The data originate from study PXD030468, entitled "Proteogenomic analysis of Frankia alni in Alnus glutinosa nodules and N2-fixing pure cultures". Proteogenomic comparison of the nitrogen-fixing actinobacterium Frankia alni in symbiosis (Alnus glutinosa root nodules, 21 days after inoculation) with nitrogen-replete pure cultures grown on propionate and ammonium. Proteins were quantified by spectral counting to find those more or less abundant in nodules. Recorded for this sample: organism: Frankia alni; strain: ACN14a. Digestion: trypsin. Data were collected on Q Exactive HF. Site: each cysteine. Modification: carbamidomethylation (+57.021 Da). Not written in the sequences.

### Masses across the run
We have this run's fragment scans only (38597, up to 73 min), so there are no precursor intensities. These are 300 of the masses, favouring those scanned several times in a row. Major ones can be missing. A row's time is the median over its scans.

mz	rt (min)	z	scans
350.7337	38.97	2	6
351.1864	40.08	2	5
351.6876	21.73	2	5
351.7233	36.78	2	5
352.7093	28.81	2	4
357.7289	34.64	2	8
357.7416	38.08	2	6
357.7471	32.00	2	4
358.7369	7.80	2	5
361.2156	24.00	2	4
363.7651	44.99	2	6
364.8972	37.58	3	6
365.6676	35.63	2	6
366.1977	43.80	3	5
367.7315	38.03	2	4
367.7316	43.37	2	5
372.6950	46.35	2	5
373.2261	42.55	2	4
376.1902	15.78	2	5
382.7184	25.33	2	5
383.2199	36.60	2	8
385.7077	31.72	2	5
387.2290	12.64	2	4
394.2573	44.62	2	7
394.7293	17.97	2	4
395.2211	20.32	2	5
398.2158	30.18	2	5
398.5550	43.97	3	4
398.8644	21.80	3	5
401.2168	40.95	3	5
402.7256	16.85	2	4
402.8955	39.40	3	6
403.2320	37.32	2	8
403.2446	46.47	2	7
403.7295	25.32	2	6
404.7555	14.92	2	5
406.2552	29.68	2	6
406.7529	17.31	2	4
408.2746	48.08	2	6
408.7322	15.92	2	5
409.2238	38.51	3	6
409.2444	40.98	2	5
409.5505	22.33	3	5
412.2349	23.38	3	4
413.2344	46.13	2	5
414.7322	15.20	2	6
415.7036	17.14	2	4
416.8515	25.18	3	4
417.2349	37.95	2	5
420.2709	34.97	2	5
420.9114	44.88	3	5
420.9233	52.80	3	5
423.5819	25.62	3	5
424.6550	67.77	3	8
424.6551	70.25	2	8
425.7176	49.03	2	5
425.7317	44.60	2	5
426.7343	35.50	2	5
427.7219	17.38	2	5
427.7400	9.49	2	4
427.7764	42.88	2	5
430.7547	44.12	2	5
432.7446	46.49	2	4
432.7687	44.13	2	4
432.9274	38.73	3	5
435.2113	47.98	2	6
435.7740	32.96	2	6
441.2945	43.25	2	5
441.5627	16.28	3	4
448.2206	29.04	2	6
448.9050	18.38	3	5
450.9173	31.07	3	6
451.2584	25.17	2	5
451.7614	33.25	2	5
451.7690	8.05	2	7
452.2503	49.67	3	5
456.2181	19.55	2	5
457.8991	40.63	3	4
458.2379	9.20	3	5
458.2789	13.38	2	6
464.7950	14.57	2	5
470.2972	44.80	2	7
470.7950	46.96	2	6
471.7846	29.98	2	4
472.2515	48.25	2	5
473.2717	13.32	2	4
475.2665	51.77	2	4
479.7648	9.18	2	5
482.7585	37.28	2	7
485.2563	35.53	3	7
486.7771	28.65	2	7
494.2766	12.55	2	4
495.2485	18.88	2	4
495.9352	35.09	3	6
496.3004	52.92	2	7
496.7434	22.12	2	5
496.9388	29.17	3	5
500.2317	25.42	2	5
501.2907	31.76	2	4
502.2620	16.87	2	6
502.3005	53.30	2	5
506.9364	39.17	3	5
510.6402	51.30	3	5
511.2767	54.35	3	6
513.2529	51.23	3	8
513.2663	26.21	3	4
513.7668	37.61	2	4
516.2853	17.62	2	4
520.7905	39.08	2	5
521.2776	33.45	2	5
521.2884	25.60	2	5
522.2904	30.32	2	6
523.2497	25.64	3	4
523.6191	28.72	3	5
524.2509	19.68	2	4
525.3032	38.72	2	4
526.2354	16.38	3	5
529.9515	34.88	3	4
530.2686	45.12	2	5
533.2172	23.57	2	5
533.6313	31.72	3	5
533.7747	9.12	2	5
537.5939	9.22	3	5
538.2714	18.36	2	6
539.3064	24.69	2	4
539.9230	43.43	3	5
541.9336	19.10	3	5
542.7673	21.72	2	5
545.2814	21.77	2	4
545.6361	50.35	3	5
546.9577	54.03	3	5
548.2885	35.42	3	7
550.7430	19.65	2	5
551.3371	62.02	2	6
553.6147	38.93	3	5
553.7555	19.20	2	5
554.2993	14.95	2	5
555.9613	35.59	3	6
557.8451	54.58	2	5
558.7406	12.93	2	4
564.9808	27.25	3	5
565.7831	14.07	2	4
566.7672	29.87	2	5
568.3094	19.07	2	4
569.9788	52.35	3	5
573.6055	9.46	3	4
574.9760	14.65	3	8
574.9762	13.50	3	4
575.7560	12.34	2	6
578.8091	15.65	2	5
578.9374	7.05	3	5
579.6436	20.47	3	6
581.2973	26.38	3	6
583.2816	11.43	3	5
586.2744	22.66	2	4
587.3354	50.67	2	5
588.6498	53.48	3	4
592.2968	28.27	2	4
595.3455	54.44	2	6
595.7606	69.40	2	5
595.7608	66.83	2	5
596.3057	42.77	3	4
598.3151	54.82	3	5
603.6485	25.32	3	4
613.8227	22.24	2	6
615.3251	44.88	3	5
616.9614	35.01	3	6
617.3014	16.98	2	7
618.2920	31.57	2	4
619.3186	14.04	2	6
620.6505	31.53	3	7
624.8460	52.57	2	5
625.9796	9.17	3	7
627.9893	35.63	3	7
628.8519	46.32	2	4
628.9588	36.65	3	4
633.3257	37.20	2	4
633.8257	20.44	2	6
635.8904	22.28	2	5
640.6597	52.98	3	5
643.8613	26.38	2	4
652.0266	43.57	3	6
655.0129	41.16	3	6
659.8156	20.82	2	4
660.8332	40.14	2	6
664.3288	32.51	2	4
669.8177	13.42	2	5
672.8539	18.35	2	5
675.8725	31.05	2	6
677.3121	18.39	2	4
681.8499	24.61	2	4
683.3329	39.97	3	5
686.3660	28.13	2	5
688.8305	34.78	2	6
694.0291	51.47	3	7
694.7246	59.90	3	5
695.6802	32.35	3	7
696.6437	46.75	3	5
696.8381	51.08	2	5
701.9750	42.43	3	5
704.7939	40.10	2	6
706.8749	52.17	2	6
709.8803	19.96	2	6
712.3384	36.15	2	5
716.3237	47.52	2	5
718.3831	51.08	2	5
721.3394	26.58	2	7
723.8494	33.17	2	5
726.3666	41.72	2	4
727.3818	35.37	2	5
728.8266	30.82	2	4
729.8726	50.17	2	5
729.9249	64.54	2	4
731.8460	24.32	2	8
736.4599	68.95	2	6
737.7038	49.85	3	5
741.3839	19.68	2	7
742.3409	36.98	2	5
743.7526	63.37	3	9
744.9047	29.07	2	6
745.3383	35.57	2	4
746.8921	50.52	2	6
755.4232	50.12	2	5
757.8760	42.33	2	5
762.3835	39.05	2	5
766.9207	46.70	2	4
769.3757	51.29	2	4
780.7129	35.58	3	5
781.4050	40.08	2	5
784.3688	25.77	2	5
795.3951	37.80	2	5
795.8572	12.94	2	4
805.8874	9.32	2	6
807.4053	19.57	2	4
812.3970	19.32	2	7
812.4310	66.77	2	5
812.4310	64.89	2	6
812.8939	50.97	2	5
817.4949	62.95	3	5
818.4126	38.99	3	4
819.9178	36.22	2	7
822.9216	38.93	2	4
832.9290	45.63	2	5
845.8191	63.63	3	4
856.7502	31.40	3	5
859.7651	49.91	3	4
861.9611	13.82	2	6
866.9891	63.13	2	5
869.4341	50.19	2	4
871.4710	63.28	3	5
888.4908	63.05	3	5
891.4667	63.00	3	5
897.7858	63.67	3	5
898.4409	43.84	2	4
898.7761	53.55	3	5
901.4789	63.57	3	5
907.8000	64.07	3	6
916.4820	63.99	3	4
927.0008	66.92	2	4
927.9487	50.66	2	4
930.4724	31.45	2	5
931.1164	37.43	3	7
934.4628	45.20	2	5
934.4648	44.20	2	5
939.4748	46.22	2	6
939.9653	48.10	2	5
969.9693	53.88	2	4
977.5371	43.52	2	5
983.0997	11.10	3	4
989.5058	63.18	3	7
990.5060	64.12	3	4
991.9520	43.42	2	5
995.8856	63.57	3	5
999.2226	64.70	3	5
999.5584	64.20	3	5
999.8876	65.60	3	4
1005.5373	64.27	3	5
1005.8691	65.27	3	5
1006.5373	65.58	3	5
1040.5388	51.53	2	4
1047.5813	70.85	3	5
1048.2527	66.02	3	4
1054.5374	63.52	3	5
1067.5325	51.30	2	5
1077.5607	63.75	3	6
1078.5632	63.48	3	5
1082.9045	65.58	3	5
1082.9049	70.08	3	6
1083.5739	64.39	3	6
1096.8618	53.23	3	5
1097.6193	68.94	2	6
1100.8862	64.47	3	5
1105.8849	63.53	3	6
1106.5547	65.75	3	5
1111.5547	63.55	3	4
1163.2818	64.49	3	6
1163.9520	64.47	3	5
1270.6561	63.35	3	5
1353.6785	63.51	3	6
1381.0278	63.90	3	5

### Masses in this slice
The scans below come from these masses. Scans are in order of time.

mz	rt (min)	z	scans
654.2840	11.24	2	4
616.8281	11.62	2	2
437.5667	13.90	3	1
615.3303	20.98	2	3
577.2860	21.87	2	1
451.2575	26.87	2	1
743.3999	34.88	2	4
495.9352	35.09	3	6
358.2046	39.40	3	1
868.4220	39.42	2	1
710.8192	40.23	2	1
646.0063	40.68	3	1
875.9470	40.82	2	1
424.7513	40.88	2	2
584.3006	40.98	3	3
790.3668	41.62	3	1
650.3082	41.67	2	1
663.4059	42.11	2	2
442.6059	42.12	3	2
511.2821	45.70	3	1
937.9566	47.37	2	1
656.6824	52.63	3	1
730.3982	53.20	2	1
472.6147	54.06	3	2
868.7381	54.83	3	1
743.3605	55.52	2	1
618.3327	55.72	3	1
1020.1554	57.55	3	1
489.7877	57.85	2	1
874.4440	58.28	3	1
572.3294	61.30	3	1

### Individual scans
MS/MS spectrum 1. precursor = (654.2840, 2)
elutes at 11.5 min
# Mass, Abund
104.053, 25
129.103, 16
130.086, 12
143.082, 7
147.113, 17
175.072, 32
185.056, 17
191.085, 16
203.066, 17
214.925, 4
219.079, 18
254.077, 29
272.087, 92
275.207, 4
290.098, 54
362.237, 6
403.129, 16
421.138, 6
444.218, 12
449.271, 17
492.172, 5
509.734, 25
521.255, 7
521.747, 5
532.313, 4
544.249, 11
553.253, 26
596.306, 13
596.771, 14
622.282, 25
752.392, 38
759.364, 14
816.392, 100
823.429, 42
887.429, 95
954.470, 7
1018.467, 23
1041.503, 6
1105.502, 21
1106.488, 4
Candidate sequences:
1. DSSMAGYM[Oxidation]SSKK: secure
Interpreted peaks: y1 = 147.113, y2 = 275.207, y3 = 362.237, y4 = 449.271, y5 = 596.306, y6 = 759.364, y7 = 816.392, y8 = 887.429, y8(2+) = 444.218, y9 = 1018.467, y9(2+) = 509.734, y10 = 1105.502, y10(2+) = 553.253, y11(2+) = 596.771, b2 = 203.066, b3 = 290.098, b4 = 421.138, b5 = 492.172, y1-H2O = 129.103, y1-NH3 = 130.086, y7-CH4SO = 752.392, y8-CH4SO = 823.429, y9-CH4SO = 954.470, y10-CH4SO = 1041.503, y10-CH4SO(2+) = 521.255, y10-H2O(2+) = 544.249, b2-H2O = 185.056, b3-H2O = 272.087, b4-H2O = 403.129, a2 = 175.072, precursor-CH4SO(2+) = 622.282, int SM-CO = 191.085, int SM = 219.079, imm. M = 104.053

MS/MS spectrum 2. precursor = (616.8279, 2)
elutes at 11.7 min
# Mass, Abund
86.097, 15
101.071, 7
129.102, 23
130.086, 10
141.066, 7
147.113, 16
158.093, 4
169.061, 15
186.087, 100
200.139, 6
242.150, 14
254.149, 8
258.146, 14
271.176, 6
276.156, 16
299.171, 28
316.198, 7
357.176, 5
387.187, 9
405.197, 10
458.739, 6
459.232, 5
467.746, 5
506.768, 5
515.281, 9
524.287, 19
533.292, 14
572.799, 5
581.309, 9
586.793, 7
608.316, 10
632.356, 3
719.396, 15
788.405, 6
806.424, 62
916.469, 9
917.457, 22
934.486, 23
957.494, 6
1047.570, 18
Candidate sequences: no confident match

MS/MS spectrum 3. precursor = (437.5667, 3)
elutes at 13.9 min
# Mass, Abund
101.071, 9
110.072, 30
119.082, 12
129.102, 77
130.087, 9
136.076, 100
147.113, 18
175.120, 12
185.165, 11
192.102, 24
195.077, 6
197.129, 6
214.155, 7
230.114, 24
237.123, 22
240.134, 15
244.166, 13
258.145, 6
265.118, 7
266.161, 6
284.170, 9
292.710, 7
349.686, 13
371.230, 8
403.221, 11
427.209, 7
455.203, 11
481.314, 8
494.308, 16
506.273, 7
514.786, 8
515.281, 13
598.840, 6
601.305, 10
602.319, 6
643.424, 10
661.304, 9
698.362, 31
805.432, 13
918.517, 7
Candidate sequences:
1. YTQISSHPLHK: probable
Interpreted peaks: y1 = 147.113, y2 = 284.170, y4 = 494.308, y7 = 805.432, y7(2+) = 403.221, y8 = 918.517, b2 = 265.118, y1-H2O = 129.102, y1-NH3 = 130.087, y2-H2O = 266.161, y9-H2O(2+) = 514.786, y9-NH3(2+) = 515.281, a2 = 237.123, int TQ = 230.114, imm. Q = 101.071, imm. H = 110.072, imm. Y = 136.076

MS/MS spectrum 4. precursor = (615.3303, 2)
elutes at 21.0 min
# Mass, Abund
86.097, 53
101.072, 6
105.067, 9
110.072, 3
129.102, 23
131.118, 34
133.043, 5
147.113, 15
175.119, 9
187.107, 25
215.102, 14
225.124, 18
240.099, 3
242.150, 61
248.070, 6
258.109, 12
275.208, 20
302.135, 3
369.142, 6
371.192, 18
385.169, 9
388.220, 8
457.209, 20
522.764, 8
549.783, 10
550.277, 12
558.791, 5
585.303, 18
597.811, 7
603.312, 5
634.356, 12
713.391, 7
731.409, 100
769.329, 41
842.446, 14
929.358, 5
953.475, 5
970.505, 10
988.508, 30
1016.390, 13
Candidate sequences:
1. LQEQPPFDKK: secure
Interpreted peaks: y1 = 147.113, y2 = 275.208, y5 = 634.356, y6 = 731.409, y8 = 988.508, y9(2+) = 558.791, b2 = 242.150, b3 = 371.192, y1-H2O = 129.102, y6-H2O = 713.391, y7-NH3 = 842.446, y8-H2O = 970.505, y9-H2O(2+) = 549.783, y9-NH3(2+) = 550.277, b2-NH3 = 225.124, int QE-H2O = 240.099, int QE = 258.109, int PPFD = 457.209, int PPFDK = 585.303, imm. L/I = 86.097, imm. Q = 101.072
Another precursor seems to contribute: DVSCPYCSSR (2+), giving y1 = 175.119, b2 = 215.102, b3 = 302.135, y6 = 769.329, y7 = 929.358, y8 = 1016.390

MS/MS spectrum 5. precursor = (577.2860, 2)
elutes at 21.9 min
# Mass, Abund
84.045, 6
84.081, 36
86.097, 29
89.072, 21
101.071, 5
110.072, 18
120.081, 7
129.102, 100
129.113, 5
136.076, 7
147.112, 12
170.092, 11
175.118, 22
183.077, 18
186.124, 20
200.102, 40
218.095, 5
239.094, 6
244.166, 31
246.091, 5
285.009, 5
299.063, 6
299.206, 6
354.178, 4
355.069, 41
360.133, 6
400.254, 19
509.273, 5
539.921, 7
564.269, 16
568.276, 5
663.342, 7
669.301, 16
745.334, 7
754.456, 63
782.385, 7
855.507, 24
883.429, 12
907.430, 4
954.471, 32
Candidate sequences:
1. AQATICAQYK: probable
Interpreted peaks: y1 = 147.112, y4 = 509.273, y5 = 669.301, y6 = 782.385, y7 = 883.429, y8 = 954.471, b2 = 200.102, y1-H2O = 129.102, b2-NH3 = 183.077, b4-H2O = 354.178, precursor-H2O(2+) = 568.276, int CAQ = 360.133, imm. Q-NH3 = 84.045, imm. K-NH3 = 84.081, imm. L/I = 86.097, imm. Q = 101.071, imm. Y = 136.076

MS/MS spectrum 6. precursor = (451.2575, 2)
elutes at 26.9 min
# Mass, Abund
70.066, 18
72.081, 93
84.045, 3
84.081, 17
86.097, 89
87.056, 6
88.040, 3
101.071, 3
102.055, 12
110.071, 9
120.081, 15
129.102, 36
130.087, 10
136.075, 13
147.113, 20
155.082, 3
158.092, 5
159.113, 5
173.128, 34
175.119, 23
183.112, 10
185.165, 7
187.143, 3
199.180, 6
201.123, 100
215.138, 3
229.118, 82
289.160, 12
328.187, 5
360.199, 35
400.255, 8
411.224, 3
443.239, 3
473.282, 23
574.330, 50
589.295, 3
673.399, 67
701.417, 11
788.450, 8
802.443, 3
Candidate sequences:
1. VEVTIAGGR: secure
Interpreted peaks: y1 = 175.119, y3 = 289.160, y4 = 360.199, y5 = 473.282, y6 = 574.330, y7 = 673.399, y8 = 802.443, b2 = 229.118, b3 = 328.187, y1-NH3 = 158.092, b4-H2O = 411.224, a2 = 201.123, int TI-CO = 187.143, int TI = 215.138, imm. V = 72.081, imm. E-H2O = 84.045, imm. L/I = 86.097, imm. E = 102.055

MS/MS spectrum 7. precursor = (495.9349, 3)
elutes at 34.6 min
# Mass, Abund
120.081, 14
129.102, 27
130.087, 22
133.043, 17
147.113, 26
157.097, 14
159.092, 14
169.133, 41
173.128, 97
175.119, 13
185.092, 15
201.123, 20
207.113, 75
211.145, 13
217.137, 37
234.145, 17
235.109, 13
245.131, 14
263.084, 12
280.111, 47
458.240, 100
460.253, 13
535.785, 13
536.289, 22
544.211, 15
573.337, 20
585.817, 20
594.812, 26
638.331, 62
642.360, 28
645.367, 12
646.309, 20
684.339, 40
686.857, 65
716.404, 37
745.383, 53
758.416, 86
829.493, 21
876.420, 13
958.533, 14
Candidate sequences:
1. IPSTEEIADRINK: secure
Interpreted peaks: y1 = 147.113, y5 = 645.367, y6 = 716.404, y7 = 829.493, y8 = 958.533, y10(2+) = 594.812, y11(2+) = 638.331, y12(2+) = 686.857, y12(3+) = 458.240, b2 = 211.145, y1-H2O = 129.102, y1-NH3 = 130.087

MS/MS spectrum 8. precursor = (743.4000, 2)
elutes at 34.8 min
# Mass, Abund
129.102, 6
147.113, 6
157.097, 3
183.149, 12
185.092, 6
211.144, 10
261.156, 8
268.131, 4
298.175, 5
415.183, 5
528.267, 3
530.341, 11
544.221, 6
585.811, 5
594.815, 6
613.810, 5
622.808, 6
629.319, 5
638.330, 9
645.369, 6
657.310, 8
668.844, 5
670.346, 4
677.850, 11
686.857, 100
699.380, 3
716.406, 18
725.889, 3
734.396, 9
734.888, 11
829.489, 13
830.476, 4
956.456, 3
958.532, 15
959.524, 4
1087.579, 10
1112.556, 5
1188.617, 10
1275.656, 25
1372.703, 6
The same neutral mass as scan 7, at another charge and at about the same time. Recurring here: scan 7's y1, y5, y6, y7, y8, y10(2+), y11(2+) and y12(2+).
Candidate sequences:
1. IPSTEEIADRINK: secure
Interpreted peaks: y1 = 147.113, y2 = 261.156, y4 = 530.341, y5 = 645.369, y6 = 716.406, y7 = 829.489, y8 = 958.532, y9 = 1087.579, y10 = 1188.617, y10(2+) = 594.815, y11 = 1275.656, y11(2+) = 638.330, y12 = 1372.703, y12(2+) = 686.857, b2 = 211.144, b3 = 298.175, b5 = 528.267, b6 = 657.310, b9 = 956.456, b10 = 1112.556, b12(2+) = 670.346, y1-H2O = 129.102, y6-NH3 = 699.380, y10-H2O(2+) = 585.811, y11-H2O(2+) = 629.319, y12-H2O(2+) = 677.850, a2 = 183.149, precursor-H2O(2+) = 734.396, precursor-NH3(2+) = 734.888, int PS-CO = 157.097, int PS = 185.092, int PSTE = 415.183, int PSTEE = 544.221

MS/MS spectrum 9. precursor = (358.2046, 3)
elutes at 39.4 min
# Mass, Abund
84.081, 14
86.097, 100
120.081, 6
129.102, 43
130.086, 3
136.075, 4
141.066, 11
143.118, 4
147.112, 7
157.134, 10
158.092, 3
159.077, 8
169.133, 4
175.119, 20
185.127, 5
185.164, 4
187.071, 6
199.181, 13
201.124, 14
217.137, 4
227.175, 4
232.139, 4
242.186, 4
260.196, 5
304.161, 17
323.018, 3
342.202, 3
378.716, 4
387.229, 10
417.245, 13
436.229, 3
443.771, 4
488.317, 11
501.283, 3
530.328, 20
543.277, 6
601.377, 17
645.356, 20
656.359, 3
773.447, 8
Candidate sequences:
1. ADIKDILER: secure
Interpreted peaks: y1 = 175.119, y2 = 304.161, y3 = 417.245, y4 = 530.328, y5 = 645.356, y6 = 773.447, y6(2+) = 387.229, y7(2+) = 443.771, y8(2+) = 501.283, b2 = 187.071, b5 = 543.277, b6 = 656.359, y1-NH3 = 158.092, y6-NH3(2+) = 378.716, a2 = 159.077, int IL-CO = 199.181, int IL = 227.175, int IK = 242.186, int DIL = 342.202, imm. K-NH3 = 84.081, imm. L/I = 86.097

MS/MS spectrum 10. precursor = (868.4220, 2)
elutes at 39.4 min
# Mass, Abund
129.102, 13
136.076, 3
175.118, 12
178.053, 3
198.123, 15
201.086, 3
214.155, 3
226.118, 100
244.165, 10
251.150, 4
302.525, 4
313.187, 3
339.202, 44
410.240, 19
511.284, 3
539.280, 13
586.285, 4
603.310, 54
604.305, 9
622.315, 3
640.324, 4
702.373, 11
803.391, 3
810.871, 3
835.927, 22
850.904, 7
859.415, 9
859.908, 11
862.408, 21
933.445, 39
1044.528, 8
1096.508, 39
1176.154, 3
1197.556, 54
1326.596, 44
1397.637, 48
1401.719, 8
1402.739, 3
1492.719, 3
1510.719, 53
Candidate sequences: unknown

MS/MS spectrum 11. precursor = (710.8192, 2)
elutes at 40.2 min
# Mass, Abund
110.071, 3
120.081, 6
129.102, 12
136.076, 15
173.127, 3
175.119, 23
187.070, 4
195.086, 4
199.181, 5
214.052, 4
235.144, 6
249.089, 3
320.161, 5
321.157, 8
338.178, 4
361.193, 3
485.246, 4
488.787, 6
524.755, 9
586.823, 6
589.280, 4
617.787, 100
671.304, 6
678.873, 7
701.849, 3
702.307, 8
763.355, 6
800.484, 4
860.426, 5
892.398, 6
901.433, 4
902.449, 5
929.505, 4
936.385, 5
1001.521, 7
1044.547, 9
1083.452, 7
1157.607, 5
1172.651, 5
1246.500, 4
Candidate sequences:
1. ADGEREFMFYR: secure
Interpreted peaks: y1 = 175.119, y2 = 338.178, y3 = 485.246, y5 = 763.355, y6 = 892.398, y7(2+) = 524.755, y8(2+) = 589.280, y9(2+) = 617.787, b2 = 187.070, b8 = 936.385, b9 = 1083.452, b10 = 1246.500, y2-NH3 = 321.157, precursor-NH3(2+) = 702.307, imm. F = 120.081, imm. Y = 136.076

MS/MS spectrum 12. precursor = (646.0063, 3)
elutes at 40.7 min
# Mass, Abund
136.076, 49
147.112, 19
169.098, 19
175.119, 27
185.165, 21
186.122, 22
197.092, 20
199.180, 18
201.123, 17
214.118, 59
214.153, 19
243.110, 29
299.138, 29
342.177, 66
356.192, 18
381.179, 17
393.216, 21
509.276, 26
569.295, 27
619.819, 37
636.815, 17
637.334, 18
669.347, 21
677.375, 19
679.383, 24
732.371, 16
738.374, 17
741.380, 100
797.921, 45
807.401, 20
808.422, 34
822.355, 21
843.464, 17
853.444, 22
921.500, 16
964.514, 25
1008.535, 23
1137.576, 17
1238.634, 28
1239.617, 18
Candidate sequences:
1. VNQIGSVTESIEAVKM[Oxidation]SK: secure
Interpreted peaks: y1 = 147.112, y3 = 381.179, y4 = 509.276, y6 = 679.383, y7 = 808.422, y8 = 921.500, y9 = 1008.535, y10 = 1137.576, y10(2+) = 569.295, y11 = 1238.634, y11(2+) = 619.819, y12(2+) = 669.347, y14(2+) = 741.380, y15(2+) = 797.921, b2 = 214.118, b3 = 342.177, y14-H2O(2+) = 732.371, y16-NH3(2+) = 853.444, b2-NH3 = 197.092, b12-H2O = 1239.617, a2 = 186.122, int VT = 201.123, int NQ = 243.110, int NQI = 356.192

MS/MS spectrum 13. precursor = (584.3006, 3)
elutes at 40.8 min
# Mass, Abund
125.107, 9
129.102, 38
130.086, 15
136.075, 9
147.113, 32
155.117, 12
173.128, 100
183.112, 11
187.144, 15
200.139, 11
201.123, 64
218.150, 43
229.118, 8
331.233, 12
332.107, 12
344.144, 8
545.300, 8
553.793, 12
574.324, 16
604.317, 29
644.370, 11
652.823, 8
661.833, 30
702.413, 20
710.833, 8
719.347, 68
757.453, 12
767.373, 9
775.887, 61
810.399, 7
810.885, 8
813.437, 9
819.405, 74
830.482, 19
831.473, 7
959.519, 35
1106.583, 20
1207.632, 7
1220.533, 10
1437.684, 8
Candidate sequences: unassigned

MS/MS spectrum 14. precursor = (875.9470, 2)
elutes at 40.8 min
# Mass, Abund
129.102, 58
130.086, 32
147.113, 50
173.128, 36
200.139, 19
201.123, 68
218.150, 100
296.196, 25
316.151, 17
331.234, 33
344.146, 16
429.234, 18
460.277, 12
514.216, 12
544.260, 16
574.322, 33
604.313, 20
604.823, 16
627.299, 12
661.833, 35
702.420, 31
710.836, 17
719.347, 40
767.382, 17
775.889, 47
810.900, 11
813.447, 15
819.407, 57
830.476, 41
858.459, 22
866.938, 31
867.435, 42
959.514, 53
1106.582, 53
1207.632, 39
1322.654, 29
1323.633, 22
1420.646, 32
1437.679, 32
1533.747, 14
Candidate sequences: unknown

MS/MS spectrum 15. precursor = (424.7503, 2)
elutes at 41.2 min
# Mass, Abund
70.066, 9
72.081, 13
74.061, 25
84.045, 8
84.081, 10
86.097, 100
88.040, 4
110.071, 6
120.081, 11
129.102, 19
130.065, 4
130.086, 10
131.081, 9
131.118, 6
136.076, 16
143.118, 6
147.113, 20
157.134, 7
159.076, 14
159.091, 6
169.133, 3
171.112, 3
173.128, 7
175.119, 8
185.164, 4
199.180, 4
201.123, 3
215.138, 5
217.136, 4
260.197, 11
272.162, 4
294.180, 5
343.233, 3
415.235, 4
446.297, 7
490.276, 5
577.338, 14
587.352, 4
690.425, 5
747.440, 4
Candidate sequences:
1. TGLMSVIK: secure
Interpreted peaks: y1 = 147.113, y2 = 260.197, y4 = 446.297, y5 = 577.338, y6 = 690.425, y7 = 747.440, b2 = 159.076, b3 = 272.162, y1-H2O = 129.102, y1-NH3 = 130.086, y4-NH3(2+) = 215.138, a1 = 74.061, a2 = 131.081, int GL-CO = 143.118, int GL = 171.112, imm. V = 72.081, imm. K-NH3 = 84.081, imm. L/I = 86.097

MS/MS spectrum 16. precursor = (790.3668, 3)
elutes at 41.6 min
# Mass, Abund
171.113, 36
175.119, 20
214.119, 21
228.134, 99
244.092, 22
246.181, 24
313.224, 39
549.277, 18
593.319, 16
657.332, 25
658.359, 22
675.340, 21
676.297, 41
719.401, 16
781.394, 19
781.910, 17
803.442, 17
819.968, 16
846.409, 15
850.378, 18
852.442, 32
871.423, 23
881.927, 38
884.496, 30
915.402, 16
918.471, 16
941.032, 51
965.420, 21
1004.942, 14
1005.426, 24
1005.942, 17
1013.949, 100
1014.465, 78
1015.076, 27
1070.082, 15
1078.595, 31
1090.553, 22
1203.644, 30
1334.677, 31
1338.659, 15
Candidate sequences:
1. AVGLPSEDDM[Oxidation]GNSEVGHNALGAGR: uncertain
2. AVGLP[Oxidation]SEDDMGNSEVGHNALGAGR: outside chance
Interpreted peaks under the best match: y1 = 175.119, y7 = 658.359, y9 = 852.442, y14 = 1338.659, b2 = 171.113, b3 = 228.134

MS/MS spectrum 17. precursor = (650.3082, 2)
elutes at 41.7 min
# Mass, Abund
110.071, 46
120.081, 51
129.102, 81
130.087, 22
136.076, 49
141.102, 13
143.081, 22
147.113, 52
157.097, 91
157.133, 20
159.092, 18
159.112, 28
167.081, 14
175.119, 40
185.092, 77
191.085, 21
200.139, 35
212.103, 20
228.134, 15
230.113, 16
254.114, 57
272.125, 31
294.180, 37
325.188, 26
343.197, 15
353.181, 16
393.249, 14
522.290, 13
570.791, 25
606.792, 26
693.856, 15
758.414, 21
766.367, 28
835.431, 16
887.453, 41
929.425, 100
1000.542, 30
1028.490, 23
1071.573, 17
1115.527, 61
Candidate sequences:
1. SPSVYDEEVFK: secure
Interpreted peaks: y1 = 147.113, y2 = 294.180, y3 = 393.249, y4 = 522.290, y6 = 766.367, y7 = 929.425, y8 = 1028.490, y9 = 1115.527, y10(2+) = 606.792, b2 = 185.092, b3 = 272.125, y1-H2O = 129.102, y1-NH3 = 130.087, b2-H2O = 167.081, b3-H2O = 254.114, b4-H2O = 353.181, a2 = 157.097, imm. F = 120.081, imm. Y = 136.076

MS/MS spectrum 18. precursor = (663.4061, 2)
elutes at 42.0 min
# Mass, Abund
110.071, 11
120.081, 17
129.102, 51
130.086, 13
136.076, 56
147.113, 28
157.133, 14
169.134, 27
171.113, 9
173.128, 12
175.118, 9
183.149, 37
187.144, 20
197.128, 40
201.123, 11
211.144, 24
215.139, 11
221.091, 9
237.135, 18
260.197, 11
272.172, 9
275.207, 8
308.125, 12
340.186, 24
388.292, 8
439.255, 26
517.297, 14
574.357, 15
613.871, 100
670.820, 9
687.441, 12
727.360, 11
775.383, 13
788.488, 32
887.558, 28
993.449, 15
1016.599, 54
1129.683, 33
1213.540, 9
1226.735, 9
Candidate sequences:
1. VPIEVTIGELKK: secure
Interpreted peaks: y1 = 147.113, y2 = 275.207, y3 = 388.292, y5 = 574.357, y6 = 687.441, y7 = 788.488, y8 = 887.558, y9 = 1016.599, y10 = 1129.683, y11 = 1226.735, y11(2+) = 613.871, b2 = 197.128, b4 = 439.255, y1-H2O = 129.102, y1-NH3 = 130.086, a2 = 169.134, int IG = 171.113, int VT-CO = 173.128, int PI-CO = 183.149, int TI-CO = 187.144, int VT = 201.123, int PI = 211.144, int TI = 215.139, int PIE = 340.186

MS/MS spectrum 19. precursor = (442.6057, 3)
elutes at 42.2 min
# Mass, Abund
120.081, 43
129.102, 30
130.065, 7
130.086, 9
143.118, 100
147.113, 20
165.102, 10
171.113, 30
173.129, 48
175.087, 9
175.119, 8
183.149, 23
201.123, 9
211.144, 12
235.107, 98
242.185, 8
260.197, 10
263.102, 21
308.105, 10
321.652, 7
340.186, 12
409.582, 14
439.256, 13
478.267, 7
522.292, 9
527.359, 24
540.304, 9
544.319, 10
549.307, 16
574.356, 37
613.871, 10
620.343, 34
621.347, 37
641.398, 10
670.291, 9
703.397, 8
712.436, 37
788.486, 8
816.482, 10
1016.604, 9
Same neutral mass as scan 18, in a different charge state and at about the same time. Recurring here: scan 18's b4, y1, y5, y7, y9 and y11(2+).
Candidate sequences:
1. VPIEVTIGELKK: probable
Interpreted peaks: y1 = 147.113, y5 = 574.356, y7 = 788.486, y9 = 1016.604, y11(2+) = 613.871, y11(3+) = 409.582, b4 = 439.256, y1-H2O = 129.102, y1-NH3 = 130.086

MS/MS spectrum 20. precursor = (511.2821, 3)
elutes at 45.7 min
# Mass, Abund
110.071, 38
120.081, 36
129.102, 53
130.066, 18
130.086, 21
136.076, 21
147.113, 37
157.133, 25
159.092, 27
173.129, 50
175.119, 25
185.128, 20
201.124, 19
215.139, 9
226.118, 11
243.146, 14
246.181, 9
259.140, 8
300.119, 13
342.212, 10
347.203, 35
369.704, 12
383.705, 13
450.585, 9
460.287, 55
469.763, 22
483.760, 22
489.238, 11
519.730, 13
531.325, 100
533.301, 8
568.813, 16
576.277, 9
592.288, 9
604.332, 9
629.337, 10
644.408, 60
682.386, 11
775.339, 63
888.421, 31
Candidate sequences:
1. NKVSCADILALATR: secure
Interpreted peaks: y1 = 175.119, y3 = 347.203, y4 = 460.287, y5 = 531.325, y6 = 644.408, b2 = 243.146, b3 = 342.212, b7 = 775.339, b8 = 888.421, y2-NH3 = 259.140, b2-NH3 = 226.118, int LA-CO = 157.133, int LA = 185.128

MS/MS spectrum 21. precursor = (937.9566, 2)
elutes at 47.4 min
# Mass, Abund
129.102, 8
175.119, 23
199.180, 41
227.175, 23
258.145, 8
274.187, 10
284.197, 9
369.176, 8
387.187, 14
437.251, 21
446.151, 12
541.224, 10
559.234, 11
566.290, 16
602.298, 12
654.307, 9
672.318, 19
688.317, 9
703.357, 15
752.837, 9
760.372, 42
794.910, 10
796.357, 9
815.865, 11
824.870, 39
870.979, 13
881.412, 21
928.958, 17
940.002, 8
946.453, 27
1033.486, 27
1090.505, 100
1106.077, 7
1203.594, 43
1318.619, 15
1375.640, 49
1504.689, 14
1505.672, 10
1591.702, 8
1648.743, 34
Candidate sequences:
1. LLGSEGDIGSWGHEYVR: secure
Interpreted peaks: y1 = 175.119, y2 = 274.187, y3 = 437.251, y4 = 566.290, y5 = 703.357, y6 = 760.372, y7 = 946.453, y8 = 1033.486, y9 = 1090.505, y10 = 1203.594, y10(2+) = 602.298, y11 = 1318.619, y12 = 1375.640, y12(2+) = 688.317, y13 = 1504.689, y13(2+) = 752.837, y14 = 1591.702, y14(2+) = 796.357, y15 = 1648.743, y15(2+) = 824.870, y16(2+) = 881.412, b2 = 227.175, b3 = 284.197, b7 = 672.318, y15-H2O(2+) = 815.865, b7-H2O = 654.307, a2 = 199.180, precursor-H2O(2+) = 928.958, int LGS = 258.145, int LGSE = 387.187

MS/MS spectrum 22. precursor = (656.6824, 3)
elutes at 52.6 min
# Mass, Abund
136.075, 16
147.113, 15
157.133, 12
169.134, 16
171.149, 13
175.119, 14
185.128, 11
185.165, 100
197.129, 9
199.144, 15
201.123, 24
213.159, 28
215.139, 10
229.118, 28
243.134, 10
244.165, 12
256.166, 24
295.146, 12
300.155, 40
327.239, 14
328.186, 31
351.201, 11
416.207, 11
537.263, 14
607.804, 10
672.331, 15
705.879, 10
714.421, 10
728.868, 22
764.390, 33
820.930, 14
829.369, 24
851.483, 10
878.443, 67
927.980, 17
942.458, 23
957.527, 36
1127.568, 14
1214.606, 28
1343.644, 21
Candidate sequences:
1. LVDLALASGKIYEDEGFK: probable
Interpreted peaks: y1 = 147.113, y3 = 351.201, y12 = 1343.644, y12(2+) = 672.331, y13(2+) = 728.868, y14(2+) = 764.390, y15(2+) = 820.930, y16(2+) = 878.443, y17(2+) = 927.980, b2 = 213.159, b3 = 328.186, a2 = 185.165, int LA-CO = 157.133, int LA = 185.128, int DL-CO = 201.123, int DL = 229.118, int ALA = 256.166, int DLA = 300.155, imm. Y = 136.075

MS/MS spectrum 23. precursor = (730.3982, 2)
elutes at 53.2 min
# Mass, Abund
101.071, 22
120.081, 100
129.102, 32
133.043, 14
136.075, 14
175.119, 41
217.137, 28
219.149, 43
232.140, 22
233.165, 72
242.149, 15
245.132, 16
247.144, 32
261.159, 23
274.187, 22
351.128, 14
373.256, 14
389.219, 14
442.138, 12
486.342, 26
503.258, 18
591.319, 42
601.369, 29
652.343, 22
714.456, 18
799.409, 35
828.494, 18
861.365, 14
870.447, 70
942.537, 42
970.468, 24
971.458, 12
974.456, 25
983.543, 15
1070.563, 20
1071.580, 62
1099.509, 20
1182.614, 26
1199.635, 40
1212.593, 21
Candidate sequences:
1. FLQENNLDLVVR: secure
Interpreted peaks: y1 = 175.119, y2 = 274.187, y3 = 373.256, y4 = 486.342, y5 = 601.369, y6 = 714.456, y7 = 828.494, y8 = 942.537, y9 = 1071.580, y10 = 1199.635, b2 = 261.159, b3 = 389.219, b8 = 974.456, y10-NH3 = 1182.614, y10-H2O(2+) = 591.319, a2 = 233.165, int LQ = 242.149, imm. Q = 101.071, imm. F = 120.081

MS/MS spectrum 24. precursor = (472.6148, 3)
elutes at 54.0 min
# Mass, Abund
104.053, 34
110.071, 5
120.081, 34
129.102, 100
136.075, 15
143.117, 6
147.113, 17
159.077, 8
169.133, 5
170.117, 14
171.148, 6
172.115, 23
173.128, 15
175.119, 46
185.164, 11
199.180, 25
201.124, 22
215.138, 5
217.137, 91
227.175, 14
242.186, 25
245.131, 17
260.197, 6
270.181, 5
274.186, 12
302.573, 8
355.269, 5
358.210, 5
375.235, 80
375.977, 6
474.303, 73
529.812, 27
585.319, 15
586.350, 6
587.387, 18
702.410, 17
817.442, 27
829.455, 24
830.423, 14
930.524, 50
Candidate sequences:
1. MILKIDDIVTVR: secure
Interpreted peaks: y1 = 175.119, y2 = 274.186, y3 = 375.235, y4 = 474.303, y5 = 587.387, y6 = 702.410, y7 = 817.442, y8 = 930.524, y9(2+) = 529.812, y10(2+) = 586.350, b2 = 245.131, b3 = 358.210, b7 = 829.455, a2 = 217.137, int VT-CO = 173.128, int IL-CO = 199.180, int VT = 201.124, int IL = 227.175, int LK = 242.186, int ILK = 355.269, imm. M = 104.053

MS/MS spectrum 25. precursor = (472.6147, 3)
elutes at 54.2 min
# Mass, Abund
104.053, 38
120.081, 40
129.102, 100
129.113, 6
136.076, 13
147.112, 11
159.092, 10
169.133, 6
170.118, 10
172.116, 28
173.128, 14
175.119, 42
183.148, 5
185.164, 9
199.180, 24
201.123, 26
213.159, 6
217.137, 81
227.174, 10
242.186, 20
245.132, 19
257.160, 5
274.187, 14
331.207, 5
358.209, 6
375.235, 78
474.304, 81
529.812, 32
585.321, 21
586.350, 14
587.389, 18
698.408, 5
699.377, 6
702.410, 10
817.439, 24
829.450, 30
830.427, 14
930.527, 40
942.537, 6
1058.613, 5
Same precursor as scan 24 and at about the same time. Recurring here: that scan's y3, y4, y5, y6, y7, y8, y9(2+) and y10(2+).
Candidate sequences:
1. MILKIDDIVTVR: secure
Interpreted peaks: y1 = 175.119, y2 = 274.187, y3 = 375.235, y4 = 474.304, y5 = 587.389, y6 = 702.410, y7 = 817.439, y8 = 930.527, y9 = 1058.613, y9(2+) = 529.812, y10(2+) = 586.350, b2 = 245.132, b3 = 358.209, b7 = 829.450, b8 = 942.537, y2-NH3 = 257.160, a2 = 217.137, int VT-CO = 173.128, int IV-CO = 185.164, int IL-CO = 199.180, int VT = 201.123, int IV = 213.159, int IL = 227.174, int LK = 242.186, imm. M = 104.053, imm. R = 129.113

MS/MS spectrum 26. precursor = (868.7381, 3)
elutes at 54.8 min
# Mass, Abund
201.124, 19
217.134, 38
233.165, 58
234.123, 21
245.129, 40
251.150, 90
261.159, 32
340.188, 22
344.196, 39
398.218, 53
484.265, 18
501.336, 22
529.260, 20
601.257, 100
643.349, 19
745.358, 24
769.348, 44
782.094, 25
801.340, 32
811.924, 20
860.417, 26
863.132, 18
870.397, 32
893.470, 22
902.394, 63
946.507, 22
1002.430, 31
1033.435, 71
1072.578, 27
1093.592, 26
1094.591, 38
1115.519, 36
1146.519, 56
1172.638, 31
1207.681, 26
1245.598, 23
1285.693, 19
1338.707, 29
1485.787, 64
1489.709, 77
Candidate sequences: none found

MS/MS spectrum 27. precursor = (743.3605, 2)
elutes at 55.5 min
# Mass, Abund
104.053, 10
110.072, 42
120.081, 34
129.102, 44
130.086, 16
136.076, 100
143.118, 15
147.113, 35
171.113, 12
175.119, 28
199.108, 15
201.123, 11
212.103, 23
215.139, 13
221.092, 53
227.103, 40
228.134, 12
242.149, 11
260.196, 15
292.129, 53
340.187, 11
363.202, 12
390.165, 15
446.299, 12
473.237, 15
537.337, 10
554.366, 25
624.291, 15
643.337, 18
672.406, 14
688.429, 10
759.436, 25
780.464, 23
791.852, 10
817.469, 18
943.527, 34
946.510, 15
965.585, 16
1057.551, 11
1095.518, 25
Candidate sequences:
1. YGAVGTFMSVYYK: probable
Interpreted peaks: y1 = 147.113, y3 = 473.237, y9 = 1095.518, b2 = 221.092, b3 = 292.129, y1-H2O = 129.102, y1-NH3 = 130.086, int GAV = 228.134, imm. M = 104.053, imm. F = 120.081, imm. Y = 136.076

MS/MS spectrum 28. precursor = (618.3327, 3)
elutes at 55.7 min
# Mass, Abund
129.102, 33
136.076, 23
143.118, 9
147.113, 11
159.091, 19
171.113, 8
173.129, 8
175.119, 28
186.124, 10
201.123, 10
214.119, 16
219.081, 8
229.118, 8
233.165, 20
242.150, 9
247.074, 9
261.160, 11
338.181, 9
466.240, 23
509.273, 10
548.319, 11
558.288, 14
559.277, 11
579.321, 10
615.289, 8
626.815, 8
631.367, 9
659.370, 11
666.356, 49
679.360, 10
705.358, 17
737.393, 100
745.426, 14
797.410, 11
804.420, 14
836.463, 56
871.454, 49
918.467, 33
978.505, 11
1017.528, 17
Candidate sequences:
1. TKDNVFVNVVASIQYR: secure
Interpreted peaks: y1 = 175.119, y2 = 338.181, y3 = 466.240, y4 = 579.321, y5 = 666.356, y6 = 737.393, y7 = 836.463, b5 = 558.288, b6 = 705.358, b7 = 804.420, b8 = 918.467, b9 = 1017.528, b9(2+) = 509.273, int VA-CO = 143.118, int VA = 171.113, int SI-CO = 173.129, int NV-CO = 186.124, int SI = 201.123, int NV = 214.119, int IQ = 242.150, imm. Y = 136.076

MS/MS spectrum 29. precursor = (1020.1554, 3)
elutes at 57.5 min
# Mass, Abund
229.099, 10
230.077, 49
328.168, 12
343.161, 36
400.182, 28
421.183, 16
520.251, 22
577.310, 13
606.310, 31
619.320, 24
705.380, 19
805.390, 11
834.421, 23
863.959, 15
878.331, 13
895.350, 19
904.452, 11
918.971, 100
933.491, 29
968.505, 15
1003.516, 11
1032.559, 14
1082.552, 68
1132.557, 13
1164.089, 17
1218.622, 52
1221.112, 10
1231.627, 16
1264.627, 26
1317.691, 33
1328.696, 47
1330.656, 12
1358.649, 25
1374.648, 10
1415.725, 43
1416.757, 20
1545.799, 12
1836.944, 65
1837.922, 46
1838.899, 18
Candidate sequences:
1. NDLGMSNYPMVPGHEVVGEVLEVGSDVSK: secure
Interpreted peaks: y9 = 933.491, y10 = 1032.559, y12 = 1218.622, y13 = 1317.691, y14 = 1416.757, y15 = 1545.799, y18 = 1836.944, y18(2+) = 918.971, y19(2+) = 968.505, y21(2+) = 1082.552, y22(2+) = 1164.089, y23(2+) = 1221.112, y24(2+) = 1264.627, y26(2+) = 1358.649, b2 = 230.077, b3 = 343.161, b4 = 400.182, b8-NH3 = 878.331, int PM = 229.099, int PMV = 328.168, int PGHE = 421.183, int PGHEV = 520.251, int PGHEVV = 619.320

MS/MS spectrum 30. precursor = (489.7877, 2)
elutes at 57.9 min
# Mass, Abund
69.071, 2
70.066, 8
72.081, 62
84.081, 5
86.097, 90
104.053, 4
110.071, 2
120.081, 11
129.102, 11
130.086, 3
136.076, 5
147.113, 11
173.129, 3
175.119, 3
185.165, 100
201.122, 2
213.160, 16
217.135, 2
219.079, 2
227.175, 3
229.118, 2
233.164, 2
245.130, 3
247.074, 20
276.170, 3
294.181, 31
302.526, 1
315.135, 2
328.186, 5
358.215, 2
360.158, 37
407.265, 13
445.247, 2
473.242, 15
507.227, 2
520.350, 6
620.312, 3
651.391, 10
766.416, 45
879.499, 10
Candidate sequences:
1. VIDMLLFK: secure
Interpreted peaks: y1 = 147.113, y2 = 294.181, y3 = 407.265, y4 = 520.350, y5 = 651.391, y6 = 766.416, y7 = 879.499, b2 = 213.160, b3 = 328.186, y1-H2O = 129.102, y1-NH3 = 130.086, y2-H2O = 276.170, a2 = 185.165, int ID-CO = 201.122, int ML-CO = 217.135, int DM-CO = 219.079, int LL = 227.175, int ID = 229.118, int ML = 245.130, int DM = 247.074, int MLL = 358.215, int IDM = 360.158, int IDML = 473.242, imm. V = 72.081, imm. K-NH3 = 84.081, imm. L/I = 86.097, imm. M = 104.053, imm. F = 120.081

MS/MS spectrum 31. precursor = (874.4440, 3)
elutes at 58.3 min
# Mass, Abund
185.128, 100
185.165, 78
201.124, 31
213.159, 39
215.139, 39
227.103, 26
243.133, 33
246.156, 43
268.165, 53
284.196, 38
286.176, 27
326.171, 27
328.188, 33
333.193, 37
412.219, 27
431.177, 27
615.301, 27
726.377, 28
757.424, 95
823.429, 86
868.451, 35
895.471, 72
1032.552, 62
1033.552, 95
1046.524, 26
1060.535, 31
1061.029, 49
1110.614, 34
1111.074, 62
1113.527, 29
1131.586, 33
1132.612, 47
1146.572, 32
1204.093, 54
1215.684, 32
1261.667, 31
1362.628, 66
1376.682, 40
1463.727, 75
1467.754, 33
Candidate sequences: unknown

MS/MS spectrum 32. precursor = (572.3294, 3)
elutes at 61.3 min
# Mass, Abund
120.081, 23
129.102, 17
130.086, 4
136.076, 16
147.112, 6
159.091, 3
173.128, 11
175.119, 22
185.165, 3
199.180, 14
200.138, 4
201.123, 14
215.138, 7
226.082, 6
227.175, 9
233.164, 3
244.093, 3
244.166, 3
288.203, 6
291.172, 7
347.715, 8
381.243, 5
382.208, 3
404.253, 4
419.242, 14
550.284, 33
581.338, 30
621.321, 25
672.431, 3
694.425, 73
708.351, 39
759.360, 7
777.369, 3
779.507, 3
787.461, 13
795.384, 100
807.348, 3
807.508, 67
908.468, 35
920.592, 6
Candidate sequences:
1. KANPVALLLSSAMMLR: secure
Interpreted peaks: y1 = 175.119, y2 = 288.203, y3 = 419.242, y4 = 550.284, y5 = 621.321, y6 = 708.351, y7 = 795.384, y8 = 908.468, b2 = 200.138, b6 = 581.338, b6(2+) = 291.172, b7 = 694.425, b7(2+) = 347.715, b8 = 807.508, b8(2+) = 404.253, b9 = 920.592, y7-H2O = 777.369, int LS-CO = 173.128, int LL-CO = 199.180, int LS = 201.123, int LL = 227.175, int ANPV = 382.208

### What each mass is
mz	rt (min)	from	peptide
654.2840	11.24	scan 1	DSSMAGYM[Oxidation]SSKK
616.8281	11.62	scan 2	unassigned
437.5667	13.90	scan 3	YTQISSHPLHK
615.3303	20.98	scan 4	LQEQPPFDKK
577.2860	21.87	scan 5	AQATICAQYK
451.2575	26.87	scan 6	VEVTIAGGR
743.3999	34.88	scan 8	IPSTEEIADRINK
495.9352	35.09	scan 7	IPSTEEIADRINK
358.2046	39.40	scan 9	ADIKDILER
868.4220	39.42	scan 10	unassigned
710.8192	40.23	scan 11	ADGEREFMFYR
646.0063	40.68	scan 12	VNQIGSVTESIEAVKM[Oxidation]SK
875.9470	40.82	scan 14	unassigned
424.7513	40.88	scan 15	TGLMSVIK
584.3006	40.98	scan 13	unassigned
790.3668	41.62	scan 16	AVGLPSEDDM[Oxidation]GNSEVGHNALGAGR (uncertain)
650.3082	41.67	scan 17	SPSVYDEEVFK
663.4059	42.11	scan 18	VPIEVTIGELKK
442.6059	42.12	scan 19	VPIEVTIGELKK
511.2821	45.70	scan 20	NKVSCADILALATR
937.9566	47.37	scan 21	LLGSEGDIGSWGHEYVR
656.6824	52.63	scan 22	LVDLALASGKIYEDEGFK
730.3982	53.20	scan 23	FLQENNLDLVVR
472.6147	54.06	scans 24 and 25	MILKIDDIVTVR
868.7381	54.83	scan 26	unassigned
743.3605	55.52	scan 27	YGAVGTFMSVYYK
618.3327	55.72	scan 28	TKDNVFVNVVASIQYR
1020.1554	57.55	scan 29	NDLGMSNYPMVPGHEVVGEVLEVGSDVSK
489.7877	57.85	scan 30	VIDMLLFK
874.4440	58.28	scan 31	unassigned
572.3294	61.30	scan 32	KANPVALLLSSAMMLR